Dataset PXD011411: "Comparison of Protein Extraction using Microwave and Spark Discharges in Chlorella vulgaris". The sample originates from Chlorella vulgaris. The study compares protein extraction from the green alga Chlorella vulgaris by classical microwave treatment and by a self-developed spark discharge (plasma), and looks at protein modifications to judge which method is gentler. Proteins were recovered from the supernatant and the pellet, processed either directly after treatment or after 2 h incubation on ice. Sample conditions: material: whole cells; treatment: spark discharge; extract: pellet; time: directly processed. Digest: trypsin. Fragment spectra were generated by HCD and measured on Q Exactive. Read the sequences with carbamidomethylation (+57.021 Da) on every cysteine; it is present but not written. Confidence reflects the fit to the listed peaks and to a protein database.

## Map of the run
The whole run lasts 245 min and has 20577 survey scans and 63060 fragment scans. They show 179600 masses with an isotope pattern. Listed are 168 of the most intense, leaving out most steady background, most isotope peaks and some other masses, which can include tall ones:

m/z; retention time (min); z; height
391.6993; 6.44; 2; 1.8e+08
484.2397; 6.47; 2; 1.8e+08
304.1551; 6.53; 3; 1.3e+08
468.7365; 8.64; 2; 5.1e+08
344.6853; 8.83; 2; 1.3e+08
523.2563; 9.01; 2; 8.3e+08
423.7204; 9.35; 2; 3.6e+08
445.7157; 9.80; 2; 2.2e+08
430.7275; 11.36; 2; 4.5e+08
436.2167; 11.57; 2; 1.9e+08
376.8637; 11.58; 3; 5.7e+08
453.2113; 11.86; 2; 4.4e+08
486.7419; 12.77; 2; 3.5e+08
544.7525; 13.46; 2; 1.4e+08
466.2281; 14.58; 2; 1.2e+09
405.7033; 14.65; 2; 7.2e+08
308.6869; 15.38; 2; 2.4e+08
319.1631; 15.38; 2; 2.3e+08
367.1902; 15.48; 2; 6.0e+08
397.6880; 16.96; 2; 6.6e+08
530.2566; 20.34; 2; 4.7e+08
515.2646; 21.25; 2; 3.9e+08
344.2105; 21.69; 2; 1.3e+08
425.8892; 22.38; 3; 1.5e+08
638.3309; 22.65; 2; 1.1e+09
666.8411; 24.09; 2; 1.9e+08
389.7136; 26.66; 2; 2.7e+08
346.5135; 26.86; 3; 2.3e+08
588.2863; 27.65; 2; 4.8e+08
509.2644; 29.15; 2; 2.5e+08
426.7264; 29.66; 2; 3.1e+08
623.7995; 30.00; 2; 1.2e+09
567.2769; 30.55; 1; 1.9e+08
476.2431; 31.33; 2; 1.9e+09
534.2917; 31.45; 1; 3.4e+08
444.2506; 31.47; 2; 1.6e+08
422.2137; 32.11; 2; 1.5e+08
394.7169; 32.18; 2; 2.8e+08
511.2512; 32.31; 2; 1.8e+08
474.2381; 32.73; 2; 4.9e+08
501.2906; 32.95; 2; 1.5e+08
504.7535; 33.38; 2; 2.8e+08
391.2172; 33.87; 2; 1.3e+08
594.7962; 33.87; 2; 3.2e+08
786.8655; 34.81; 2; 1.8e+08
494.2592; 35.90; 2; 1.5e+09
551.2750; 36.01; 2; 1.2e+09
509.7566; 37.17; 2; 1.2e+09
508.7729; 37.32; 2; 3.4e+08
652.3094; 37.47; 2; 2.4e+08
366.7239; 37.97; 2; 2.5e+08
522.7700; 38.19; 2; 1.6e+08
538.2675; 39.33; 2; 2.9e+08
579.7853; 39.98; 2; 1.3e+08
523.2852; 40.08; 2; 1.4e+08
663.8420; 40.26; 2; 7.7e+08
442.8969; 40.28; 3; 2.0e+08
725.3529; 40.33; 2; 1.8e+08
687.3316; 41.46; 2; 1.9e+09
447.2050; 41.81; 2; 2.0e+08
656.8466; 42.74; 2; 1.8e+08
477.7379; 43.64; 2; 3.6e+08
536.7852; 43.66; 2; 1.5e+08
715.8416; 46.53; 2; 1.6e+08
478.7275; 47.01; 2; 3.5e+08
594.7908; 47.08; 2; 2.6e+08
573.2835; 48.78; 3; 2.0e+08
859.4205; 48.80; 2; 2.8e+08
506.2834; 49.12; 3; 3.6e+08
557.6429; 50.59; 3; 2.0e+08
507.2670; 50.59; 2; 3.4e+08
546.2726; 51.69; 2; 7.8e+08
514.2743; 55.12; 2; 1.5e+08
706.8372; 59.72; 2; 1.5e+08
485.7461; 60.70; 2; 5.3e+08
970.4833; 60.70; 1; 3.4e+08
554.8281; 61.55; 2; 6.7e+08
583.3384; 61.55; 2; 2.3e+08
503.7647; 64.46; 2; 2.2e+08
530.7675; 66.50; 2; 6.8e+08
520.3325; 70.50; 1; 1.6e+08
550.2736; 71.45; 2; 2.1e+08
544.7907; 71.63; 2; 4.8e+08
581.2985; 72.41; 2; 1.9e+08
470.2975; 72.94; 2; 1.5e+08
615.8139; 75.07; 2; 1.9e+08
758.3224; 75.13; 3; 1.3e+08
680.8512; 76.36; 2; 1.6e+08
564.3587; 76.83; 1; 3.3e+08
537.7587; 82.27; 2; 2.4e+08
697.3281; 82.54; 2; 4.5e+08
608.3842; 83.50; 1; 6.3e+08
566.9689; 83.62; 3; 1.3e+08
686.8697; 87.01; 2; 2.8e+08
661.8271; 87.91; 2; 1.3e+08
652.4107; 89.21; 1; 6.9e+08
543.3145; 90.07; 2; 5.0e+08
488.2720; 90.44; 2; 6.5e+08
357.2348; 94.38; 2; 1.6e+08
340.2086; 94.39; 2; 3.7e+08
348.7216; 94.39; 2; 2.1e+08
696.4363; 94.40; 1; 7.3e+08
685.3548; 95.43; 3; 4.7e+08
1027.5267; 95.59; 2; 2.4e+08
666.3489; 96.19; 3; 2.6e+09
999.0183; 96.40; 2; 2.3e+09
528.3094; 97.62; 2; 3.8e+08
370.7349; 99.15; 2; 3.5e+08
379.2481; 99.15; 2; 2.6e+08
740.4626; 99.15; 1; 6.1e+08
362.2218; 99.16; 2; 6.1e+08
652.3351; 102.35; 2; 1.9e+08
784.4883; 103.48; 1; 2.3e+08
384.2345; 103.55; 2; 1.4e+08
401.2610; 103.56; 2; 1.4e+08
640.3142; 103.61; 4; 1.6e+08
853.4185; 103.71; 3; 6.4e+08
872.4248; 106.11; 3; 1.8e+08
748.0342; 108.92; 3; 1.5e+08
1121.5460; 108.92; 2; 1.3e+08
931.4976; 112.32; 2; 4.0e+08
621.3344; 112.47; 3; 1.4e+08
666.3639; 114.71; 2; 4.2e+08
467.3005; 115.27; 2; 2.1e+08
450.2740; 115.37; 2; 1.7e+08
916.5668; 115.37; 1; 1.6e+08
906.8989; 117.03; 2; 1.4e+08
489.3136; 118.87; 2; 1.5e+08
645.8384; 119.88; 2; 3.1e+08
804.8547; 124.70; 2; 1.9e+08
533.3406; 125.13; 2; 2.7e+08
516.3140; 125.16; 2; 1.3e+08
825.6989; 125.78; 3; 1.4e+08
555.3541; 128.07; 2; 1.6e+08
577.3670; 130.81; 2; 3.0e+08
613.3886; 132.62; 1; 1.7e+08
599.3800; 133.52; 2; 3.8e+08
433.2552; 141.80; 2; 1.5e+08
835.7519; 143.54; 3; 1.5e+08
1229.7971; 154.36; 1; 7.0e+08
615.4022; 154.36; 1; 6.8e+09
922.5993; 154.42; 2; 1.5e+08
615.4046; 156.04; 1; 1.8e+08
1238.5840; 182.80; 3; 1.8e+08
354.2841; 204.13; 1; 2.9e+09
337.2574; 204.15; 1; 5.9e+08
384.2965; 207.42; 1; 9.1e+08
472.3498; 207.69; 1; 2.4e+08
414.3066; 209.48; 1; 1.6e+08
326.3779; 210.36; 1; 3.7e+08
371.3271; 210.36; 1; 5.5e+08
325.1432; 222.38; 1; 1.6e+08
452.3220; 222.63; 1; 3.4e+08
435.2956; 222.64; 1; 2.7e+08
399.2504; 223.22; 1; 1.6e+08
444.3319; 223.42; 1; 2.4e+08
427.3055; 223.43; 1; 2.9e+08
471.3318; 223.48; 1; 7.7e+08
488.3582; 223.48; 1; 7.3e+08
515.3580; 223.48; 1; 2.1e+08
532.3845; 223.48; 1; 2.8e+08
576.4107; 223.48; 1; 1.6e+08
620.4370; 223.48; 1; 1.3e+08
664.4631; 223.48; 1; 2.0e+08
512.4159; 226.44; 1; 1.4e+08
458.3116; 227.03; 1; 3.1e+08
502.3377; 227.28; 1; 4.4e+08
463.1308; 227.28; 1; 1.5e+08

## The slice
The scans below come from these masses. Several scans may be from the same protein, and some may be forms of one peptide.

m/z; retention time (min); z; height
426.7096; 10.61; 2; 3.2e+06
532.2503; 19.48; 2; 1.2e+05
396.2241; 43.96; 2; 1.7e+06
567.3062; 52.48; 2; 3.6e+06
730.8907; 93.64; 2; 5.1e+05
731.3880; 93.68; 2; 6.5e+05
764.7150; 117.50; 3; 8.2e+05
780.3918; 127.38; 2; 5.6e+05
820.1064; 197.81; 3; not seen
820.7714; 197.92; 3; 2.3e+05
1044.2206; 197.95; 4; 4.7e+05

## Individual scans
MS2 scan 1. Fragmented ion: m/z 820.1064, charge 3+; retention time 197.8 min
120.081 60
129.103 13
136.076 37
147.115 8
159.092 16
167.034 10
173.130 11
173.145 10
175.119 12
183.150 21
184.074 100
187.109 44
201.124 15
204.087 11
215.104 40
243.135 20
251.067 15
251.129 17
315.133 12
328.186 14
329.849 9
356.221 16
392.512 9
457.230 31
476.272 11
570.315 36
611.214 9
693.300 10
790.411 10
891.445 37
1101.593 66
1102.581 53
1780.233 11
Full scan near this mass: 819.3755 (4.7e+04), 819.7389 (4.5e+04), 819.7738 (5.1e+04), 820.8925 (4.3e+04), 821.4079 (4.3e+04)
Annotated peaks:
175.119 y1 +R
790.411 y8
891.445 y9 +T
1101.593 y11 +PL
215.104 b2 +DV
328.186 b3 +L
457.230 b4 +E
570.315 b5 +L
187.109 a2
315.133 int(DAAG)
356.221 int(LEL)
Match: DVLELLIDAAGVM(ox)PLTSTADALGR isolated at M+1
Confidence: 90%
Source protein: Ankyrin repeat protein (D9Q98_005048, A0A9D4YWV5)

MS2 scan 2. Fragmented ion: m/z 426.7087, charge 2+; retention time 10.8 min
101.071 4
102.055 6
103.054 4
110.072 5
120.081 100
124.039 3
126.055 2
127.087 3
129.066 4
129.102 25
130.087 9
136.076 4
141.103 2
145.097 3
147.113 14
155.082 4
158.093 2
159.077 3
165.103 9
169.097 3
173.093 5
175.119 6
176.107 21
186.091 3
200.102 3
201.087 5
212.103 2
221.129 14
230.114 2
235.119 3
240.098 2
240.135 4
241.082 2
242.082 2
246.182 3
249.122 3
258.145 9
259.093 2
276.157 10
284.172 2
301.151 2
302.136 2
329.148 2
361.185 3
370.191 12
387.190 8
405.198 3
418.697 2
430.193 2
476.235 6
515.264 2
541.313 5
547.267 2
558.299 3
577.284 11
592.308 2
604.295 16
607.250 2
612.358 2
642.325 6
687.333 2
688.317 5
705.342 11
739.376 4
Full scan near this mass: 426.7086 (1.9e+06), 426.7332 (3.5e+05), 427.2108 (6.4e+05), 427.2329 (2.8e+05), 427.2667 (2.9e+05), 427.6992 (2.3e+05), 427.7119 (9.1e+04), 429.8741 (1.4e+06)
Annotated peaks:
147.113 y1 +K
276.157 y2 +E
405.198 y3 +E
476.235 y4 +A
547.267 y5 +A
604.295 y6 +G
705.342 y7 +T
249.122 b2 +FT
129.102 y1-H2O
130.087 y1-NH3
258.145 y2-H2O
387.190 y3-H2O
687.333 y7-H2O
688.317 y7-NH3
221.129 a2
101.071 int(GA-CO)
129.066 int(GA)
159.077 int(TG)
173.093 int(AE-CO)
200.102 int(GAA)
201.087 int(AE)
212.103 int(TGA-H2O)
230.114 int(TGA)
241.082 int(EE-H2O)
259.093 int(EE)
301.151 int(TGAA)
329.148 int(GAAE)
102.055 immonium E
120.081 immonium F
Match: FTGAAEEK
Confidence: 98%
Source protein: CreA protein (D9Q98_006124, A0A9D4Z0K5)

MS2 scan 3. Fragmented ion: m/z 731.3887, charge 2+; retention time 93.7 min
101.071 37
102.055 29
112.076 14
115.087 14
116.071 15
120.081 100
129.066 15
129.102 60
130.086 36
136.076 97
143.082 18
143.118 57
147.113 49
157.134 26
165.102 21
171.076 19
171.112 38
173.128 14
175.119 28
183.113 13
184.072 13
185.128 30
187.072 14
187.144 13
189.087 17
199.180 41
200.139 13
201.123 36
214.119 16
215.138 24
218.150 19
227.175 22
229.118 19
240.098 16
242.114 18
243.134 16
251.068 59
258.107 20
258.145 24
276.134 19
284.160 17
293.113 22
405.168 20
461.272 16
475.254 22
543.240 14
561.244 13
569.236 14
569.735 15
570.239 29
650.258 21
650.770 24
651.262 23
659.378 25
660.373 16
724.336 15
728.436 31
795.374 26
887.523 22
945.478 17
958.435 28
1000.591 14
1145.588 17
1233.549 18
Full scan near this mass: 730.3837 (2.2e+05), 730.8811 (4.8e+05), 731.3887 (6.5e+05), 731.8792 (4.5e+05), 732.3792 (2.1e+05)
Annotated peaks:
147.113 y1 +K
659.378 y6
189.087 b2 +ST
129.102 y1-H2O
130.086 y1-NH3
171.076 b2-H2O
284.160 b3-H2O
101.071 immonium Q
102.055 immonium E
Match: STLEQEIGLNDIK isolated at M+2
Confidence: 40%
Source protein: Uncharacterized protein (D9Q98_007967, A0A9D4YTW5), if the peptide is right

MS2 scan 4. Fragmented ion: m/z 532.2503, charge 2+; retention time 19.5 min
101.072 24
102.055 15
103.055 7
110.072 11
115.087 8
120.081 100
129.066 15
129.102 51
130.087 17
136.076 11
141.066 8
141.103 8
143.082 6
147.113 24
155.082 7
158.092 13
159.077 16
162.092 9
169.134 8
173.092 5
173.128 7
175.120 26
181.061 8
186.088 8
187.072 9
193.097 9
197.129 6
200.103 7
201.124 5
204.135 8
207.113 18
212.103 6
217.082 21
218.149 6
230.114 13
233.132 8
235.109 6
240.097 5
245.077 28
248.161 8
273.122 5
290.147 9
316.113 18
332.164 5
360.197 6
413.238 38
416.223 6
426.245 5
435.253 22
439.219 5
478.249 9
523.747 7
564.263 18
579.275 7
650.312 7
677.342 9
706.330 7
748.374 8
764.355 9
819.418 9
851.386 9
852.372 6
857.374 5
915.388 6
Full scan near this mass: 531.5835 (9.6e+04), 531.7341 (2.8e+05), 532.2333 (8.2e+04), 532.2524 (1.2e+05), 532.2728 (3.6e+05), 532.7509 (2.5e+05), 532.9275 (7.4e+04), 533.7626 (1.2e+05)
Annotated peaks:
147.113 y1 +K
204.135 y2 +G
564.263 y6
677.342 y7 +I
748.374 y8 +A
819.418 y9 +A
245.077 b2 +DE
316.113 b3 +A
129.102 y1-H2O
130.087 y1-NH3
230.114 y5-H2O 2+
217.082 a2
102.055 immonium E
Match: DEAAISGSEGK
Confidence: 99%
Source protein: CreA protein (D9Q98_006124, A0A9D4Z0K5)

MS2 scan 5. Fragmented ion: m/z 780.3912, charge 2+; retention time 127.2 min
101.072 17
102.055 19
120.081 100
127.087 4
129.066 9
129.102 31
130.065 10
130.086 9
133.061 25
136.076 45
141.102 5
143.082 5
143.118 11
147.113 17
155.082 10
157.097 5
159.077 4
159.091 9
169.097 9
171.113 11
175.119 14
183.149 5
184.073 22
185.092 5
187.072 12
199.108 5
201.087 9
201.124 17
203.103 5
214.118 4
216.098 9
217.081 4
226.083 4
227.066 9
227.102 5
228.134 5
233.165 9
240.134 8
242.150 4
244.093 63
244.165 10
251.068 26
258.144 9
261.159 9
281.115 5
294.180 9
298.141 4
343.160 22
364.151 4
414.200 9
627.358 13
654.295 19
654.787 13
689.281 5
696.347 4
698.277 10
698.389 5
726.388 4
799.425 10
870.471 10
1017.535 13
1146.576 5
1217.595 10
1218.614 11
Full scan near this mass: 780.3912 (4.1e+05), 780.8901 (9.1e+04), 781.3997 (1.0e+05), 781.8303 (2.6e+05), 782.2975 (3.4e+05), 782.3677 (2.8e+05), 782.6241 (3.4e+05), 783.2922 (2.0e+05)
Annotated peaks:
147.113 y1 +K
294.180 y2 +F
698.389 y6
799.425 y7 +T
870.471 y8 +A
1017.535 y9 +F
1146.576 y10 +E
244.093 b2 +DQ
343.160 b3 +V
414.200 b4 +A
129.102 y1-H2O
130.086 y1-NH3
226.083 b2-H2O
227.066 b2-NH3
216.098 a2
101.072 immonium Q
102.055 immonium E
120.081 immonium F
Match: DQVAEFATSGFLFK
Confidence: 99%
Source protein: CreA protein (D9Q98_006124, A0A9D4Z0K5)

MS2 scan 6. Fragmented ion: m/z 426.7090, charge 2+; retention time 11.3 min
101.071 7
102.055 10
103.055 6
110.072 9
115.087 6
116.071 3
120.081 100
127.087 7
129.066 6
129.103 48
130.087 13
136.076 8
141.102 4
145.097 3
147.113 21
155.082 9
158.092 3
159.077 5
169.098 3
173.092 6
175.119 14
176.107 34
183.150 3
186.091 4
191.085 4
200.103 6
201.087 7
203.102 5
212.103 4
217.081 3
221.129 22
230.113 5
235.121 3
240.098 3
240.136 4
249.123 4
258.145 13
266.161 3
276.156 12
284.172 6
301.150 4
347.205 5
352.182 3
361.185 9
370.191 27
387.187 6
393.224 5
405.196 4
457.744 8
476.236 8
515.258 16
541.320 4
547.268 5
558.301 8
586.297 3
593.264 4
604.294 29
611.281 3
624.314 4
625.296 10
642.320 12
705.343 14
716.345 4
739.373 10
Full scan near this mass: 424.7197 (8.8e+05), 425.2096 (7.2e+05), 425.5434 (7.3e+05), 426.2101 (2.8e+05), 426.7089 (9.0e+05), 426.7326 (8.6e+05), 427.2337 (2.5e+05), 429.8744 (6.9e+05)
The same precursor as scan 2. The peaks in common include scan 2's b2, y1, y2, y3, y4, y5, y6 and y7.
Annotated peaks:
147.113 y1 +K
276.156 y2 +E
405.196 y3 +E
476.236 y4 +A
547.268 y5 +A
604.294 y6 +G
705.343 y7 +T
249.123 b2 +FT
129.103 y1-H2O
130.087 y1-NH3
258.145 y2-H2O
387.187 y3-H2O
221.129 a2
200.103 int(GAA)
212.103 int(TGA-H2O)
230.113 int(TGA)
301.150 int(TGAA)
102.055 immonium E
120.081 immonium F
Match: FTGAAEEK
Confidence: 99%
Source protein: CreA protein (D9Q98_006124, A0A9D4Z0K5)

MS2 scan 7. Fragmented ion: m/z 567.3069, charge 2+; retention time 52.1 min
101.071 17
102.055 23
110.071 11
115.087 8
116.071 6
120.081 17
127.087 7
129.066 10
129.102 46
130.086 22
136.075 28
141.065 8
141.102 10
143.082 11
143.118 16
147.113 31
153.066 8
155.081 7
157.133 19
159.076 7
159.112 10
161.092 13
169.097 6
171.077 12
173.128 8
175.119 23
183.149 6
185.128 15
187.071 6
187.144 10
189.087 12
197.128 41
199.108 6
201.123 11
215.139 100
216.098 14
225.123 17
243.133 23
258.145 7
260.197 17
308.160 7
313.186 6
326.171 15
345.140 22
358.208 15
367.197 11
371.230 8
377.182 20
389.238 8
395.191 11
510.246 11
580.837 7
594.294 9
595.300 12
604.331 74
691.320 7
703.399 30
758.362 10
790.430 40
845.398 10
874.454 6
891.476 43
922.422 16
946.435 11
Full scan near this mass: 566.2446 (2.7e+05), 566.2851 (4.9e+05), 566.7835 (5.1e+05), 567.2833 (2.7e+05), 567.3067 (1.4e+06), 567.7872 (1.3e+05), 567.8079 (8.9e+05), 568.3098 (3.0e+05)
Annotated peaks:
147.113 y1 +K
260.197 y2 +L
389.238 y3 +E
604.331 y5 +SQ
703.399 y6 +V
790.430 y7 +S
891.476 y8 +T
243.133 b2 +EL
129.102 y1-H2O
130.086 y1-NH3
371.230 y3-H2O
874.454 y8-NH3
225.123 b2-H2O
326.171 b3-H2O
102.055 a1
215.139 a2
161.092 int(TS-CO)
171.077 int(TS-H2O)
189.087 int(TS)
216.098 int(SQ)
345.140 int(SQE)
101.071 immonium Q
Match: ELTSVSQELK
Confidence: 99%
Source protein: Uncharacterized protein (D9Q98_007967, A0A9D4YTW5)

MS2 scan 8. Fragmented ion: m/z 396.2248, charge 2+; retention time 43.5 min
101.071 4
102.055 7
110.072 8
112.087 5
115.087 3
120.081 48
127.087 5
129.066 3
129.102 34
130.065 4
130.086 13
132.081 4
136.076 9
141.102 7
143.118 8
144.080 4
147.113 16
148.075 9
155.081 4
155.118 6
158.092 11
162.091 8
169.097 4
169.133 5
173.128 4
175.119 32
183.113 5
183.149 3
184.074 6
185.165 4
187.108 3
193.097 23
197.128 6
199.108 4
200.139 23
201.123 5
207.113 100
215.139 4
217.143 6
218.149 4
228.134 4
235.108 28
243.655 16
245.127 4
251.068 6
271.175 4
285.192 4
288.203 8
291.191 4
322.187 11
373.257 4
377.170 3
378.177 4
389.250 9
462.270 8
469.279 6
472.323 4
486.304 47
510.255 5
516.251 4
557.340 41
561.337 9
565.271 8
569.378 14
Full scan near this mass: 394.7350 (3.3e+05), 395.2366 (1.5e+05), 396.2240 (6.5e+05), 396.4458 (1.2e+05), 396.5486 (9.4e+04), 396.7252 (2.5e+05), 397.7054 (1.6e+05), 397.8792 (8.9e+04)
Annotated peaks:
175.119 y1 +R
288.203 y2 +I
389.250 y3 +T
486.304 y4 +P
243.655 y4 2+
557.340 y5 +A
235.108 b2 +SF
158.092 y1-NH3
271.175 y2-NH3
469.279 y4-NH3
207.113 a2
141.102 int(AP-CO)
169.097 int(AP)
197.128 int(TI-H2O)
199.108 int(PT)
215.139 int(TI)
112.087 immonium R-NH3
120.081 immonium F
Match: SFAPTIR
Confidence: 98%
Source protein: Uncharacterized protein (D9Q98_007967, A0A9D4YTW5)

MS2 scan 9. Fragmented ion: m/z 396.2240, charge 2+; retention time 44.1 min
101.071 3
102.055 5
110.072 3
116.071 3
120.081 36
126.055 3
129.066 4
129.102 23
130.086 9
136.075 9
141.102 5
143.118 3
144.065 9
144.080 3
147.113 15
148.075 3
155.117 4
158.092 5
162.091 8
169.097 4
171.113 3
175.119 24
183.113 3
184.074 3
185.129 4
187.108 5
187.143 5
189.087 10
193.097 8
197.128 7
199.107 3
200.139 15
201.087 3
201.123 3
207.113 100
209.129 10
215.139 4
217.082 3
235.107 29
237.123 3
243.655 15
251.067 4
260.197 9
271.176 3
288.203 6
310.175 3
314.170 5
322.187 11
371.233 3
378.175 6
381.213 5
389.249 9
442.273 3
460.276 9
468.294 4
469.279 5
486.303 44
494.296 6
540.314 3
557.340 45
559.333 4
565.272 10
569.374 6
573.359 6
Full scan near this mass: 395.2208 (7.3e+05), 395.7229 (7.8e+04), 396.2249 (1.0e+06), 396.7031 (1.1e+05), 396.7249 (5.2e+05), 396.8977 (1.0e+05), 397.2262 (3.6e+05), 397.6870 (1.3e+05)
Same precursor as scan 8. Recurring here: that scan's b2, y1, y2, y3, y4, y4 2+ and y5.
Annotated peaks:
175.119 y1 +R
288.203 y2 +I
389.249 y3 +T
486.303 y4 +P
243.655 y4 2+
557.340 y5 +A
235.107 b2 +SF
158.092 y1-NH3
271.176 y2-NH3
468.294 y4-H2O
469.279 y4-NH3
540.314 y5-NH3
207.113 a2
141.102 int(AP-CO)
169.097 int(AP)
171.113 int(PT-CO)
187.143 int(TI-CO)
197.128 int(TI-H2O)
199.107 int(PT)
215.139 int(TI)
120.081 immonium F
Match: SFAPTIR
Confidence: 99%
Source protein: Uncharacterized protein (D9Q98_007967, A0A9D4YTW5)

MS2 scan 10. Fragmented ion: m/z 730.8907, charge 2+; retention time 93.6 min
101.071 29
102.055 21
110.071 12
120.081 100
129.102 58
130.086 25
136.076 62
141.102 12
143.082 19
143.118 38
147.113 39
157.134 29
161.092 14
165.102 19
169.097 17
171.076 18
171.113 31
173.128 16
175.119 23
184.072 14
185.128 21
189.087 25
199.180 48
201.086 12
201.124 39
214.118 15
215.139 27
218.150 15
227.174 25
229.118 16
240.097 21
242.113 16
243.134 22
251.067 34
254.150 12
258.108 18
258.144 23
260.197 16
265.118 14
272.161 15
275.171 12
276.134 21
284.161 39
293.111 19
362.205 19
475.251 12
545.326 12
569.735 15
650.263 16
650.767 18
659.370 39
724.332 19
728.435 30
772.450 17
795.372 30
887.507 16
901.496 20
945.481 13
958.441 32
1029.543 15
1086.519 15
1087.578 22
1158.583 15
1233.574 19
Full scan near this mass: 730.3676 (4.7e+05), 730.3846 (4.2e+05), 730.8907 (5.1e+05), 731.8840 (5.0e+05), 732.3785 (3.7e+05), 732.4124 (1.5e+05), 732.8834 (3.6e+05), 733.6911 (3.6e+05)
Annotated peaks:
147.113 y1 +K
260.197 y2 +I
659.370 y6
772.450 y7 +I
901.496 y8 +E
1029.543 y9 +Q
1158.583 y10 +E
189.087 b2 +ST
129.102 y1-H2O
130.086 y1-NH3
171.076 b2-H2O
284.161 b3-H2O
161.092 a2
101.071 immonium Q
102.055 immonium E
Match: STLEQEIGLNDIK isolated at M+1
Confidence: 99%
Source protein: Uncharacterized protein (D9Q98_007967, A0A9D4YTW5)

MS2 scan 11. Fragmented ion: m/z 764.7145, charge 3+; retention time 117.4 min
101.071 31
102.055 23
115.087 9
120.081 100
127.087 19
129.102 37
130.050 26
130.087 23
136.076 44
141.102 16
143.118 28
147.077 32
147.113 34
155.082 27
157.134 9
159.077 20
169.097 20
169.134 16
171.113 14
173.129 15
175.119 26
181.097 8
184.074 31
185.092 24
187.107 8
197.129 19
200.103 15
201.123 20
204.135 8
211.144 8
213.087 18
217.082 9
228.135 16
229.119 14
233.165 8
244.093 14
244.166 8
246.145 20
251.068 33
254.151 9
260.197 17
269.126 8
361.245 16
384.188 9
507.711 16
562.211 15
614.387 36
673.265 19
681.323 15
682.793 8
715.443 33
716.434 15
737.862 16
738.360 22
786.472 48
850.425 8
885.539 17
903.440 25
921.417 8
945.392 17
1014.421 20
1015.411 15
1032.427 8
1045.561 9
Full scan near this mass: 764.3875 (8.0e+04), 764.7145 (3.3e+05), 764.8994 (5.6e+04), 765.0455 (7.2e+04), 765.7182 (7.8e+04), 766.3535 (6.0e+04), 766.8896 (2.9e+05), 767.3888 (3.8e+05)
Annotated peaks:
147.113 y1 +K
260.197 y2 +I
361.245 y3 +T
614.387 y6 +GPV
715.443 y7 +T
786.472 y8 +A
885.539 y9 +V
1045.561 y10 +C
213.087 b2 +DP
562.211 b5 +FSD
945.392 b9
1032.427 b10 +S
129.102 y1-H2O
130.087 y1-NH3
1014.421 b10-H2O
1015.411 b10-NH3
185.092 a2
254.151 int(GPV)
384.188 int(PSQA)
101.071 immonium Q
120.081 immonium F
Match: DPFSDPSQASLTCVATGPVTIK isolated at M+1
Confidence: 99%
Source protein: CreA protein (D9Q98_006124, A0A9D4Z0K5)

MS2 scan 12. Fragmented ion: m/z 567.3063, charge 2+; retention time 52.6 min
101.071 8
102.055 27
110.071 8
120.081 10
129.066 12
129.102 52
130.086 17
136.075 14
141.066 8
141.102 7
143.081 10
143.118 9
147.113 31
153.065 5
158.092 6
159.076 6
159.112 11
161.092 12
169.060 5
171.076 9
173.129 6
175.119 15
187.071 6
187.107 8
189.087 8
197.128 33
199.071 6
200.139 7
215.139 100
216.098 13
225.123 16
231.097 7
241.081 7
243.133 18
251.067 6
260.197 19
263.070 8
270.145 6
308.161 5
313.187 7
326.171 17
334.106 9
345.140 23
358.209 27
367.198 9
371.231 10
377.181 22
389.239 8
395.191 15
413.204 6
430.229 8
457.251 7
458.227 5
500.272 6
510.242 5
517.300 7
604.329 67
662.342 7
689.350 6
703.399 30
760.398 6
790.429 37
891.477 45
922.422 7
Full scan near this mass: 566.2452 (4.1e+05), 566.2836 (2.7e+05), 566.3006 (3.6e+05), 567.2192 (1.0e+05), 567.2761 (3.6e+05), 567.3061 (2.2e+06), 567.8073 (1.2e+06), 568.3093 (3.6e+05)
The same precursor as scan 7. Recurring here: that scan's b2, y1, y2, y3, y5, y6, y7 and y8.
Annotated peaks:
147.113 y1 +K
260.197 y2 +L
389.239 y3 +E
517.300 y4 +Q
604.329 y5 +S
703.399 y6 +V
790.429 y7 +S
891.477 y8 +T
243.133 b2 +EL
129.102 y1-H2O
130.086 y1-NH3
371.231 y3-H2O
500.272 y4-NH3
225.123 b2-H2O
326.171 b3-H2O
413.204 b4-H2O
102.055 a1
215.139 a2
159.112 int(SV-CO)
161.092 int(TS-CO)
171.076 int(TS-H2O)
187.107 int(SV)
189.087 int(TS)
216.098 int(SQ)
345.140 int(SQE)
458.227 int(SQEL)
101.071 immonium Q
Match: ELTSVSQELK
Confidence: 99%
Source protein: Uncharacterized protein (D9Q98_007967, A0A9D4YTW5)

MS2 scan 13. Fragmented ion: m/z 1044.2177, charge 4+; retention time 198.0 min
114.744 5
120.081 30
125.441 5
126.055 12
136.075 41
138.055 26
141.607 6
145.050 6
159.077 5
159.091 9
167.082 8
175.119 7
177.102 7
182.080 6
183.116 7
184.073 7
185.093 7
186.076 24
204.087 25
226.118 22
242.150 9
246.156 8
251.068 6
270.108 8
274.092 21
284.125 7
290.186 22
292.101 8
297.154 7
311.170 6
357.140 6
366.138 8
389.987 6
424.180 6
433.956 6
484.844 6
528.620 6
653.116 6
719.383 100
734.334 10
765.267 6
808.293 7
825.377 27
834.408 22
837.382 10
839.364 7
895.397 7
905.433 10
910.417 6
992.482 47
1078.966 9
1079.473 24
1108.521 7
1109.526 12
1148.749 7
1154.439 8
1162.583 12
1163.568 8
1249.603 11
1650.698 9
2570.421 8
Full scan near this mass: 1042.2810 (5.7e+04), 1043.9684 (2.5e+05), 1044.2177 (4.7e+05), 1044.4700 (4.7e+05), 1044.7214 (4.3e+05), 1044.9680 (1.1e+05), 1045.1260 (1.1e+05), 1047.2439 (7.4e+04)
Annotated peaks: none
Match: unidentified

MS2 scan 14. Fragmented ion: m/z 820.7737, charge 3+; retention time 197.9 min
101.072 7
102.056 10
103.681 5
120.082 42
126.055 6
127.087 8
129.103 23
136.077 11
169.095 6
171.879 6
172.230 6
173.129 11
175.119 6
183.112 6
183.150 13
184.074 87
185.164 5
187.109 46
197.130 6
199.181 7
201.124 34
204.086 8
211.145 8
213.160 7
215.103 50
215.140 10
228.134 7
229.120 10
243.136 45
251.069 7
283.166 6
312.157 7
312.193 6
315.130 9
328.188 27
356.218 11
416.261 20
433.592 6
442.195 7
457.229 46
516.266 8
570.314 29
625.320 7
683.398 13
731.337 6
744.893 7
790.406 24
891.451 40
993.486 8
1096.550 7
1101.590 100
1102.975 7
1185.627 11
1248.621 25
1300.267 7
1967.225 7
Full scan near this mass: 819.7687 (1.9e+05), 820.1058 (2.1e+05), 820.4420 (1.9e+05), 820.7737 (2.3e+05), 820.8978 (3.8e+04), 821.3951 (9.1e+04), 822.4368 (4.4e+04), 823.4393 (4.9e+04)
Annotated peaks:
175.119 y1 +R
416.261 y4 +ALG
790.406 y8
891.451 y9 +T
1101.590 y11 +PL
1248.621 y12 +M(ox)
215.103 b2 +DV
328.188 b3 +L
457.229 b4 +E
570.314 b5 +L
683.398 b6 +L
187.109 a2
183.150 int(PL-CO)
185.164 int(VL-CO)
197.130 int(LT-H2O)
201.124 int(ID-CO)
211.145 int(PL)
213.160 int(VL)
215.140 int(LT)
228.134 int(AGV)
229.120 int(ID)
243.136 int(LE)
312.193 int(PLT)
315.130 int(DAAG)
356.218 int(LEL)
102.056 immonium E
Match: DVLELLIDAAGVM(ox)PLTSTADALGR isolated at M+3
Confidence: 90%
Source protein: Ankyrin repeat protein (D9Q98_005048, A0A9D4YWV5)

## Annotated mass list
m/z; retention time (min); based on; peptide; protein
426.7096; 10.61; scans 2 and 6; FTGAAEEK; CreA protein (A0A9D4Z0K5)
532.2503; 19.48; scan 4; DEAAISGSEGK; CreA protein (A0A9D4Z0K5)
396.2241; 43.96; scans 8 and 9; SFAPTIR; Uncharacterized protein (A0A9D4YTW5)
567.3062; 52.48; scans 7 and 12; ELTSVSQELK; Uncharacterized protein (A0A9D4YTW5)
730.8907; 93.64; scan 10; STLEQEIGLNDIK isolated at M+1; Uncharacterized protein (A0A9D4YTW5)
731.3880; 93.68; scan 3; STLEQEIGLNDIK isolated at M+2 (only a guess); Uncharacterized protein (A0A9D4YTW5), if the peptide is right
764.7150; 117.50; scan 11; DPFSDPSQASLTCVATGPVTIK isolated at M+1; CreA protein (A0A9D4Z0K5)
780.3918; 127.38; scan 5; DQVAEFATSGFLFK; CreA protein (A0A9D4Z0K5)
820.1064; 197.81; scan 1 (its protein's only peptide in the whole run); DVLELLIDAAGVM(ox)PLTSTADALGR isolated at M+1; Ankyrin repeat protein (A0A9D4YWV5) (rests on one peptide)
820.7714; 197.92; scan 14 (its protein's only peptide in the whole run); DVLELLIDAAGVM(ox)PLTSTADALGR isolated at M+3; Ankyrin repeat protein (A0A9D4YWV5) (rests on one peptide)
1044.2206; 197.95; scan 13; not assigned; -

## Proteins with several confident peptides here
- Scans 2, 4, 5, 6 and 11: 4 peptides of CreA protein (D9Q98_006124, A0A9D4Z0K5). These scans cover residues 63-76, 110-142 and 181-188 of its 220 residues.
- Scans 7, 8, 9, 10 and 12: 3 peptides of Uncharacterized protein (D9Q98_007967, A0A9D4YTW5). These scans cover residues 112-141 of its 286 residues. Scan 3 may belong here too.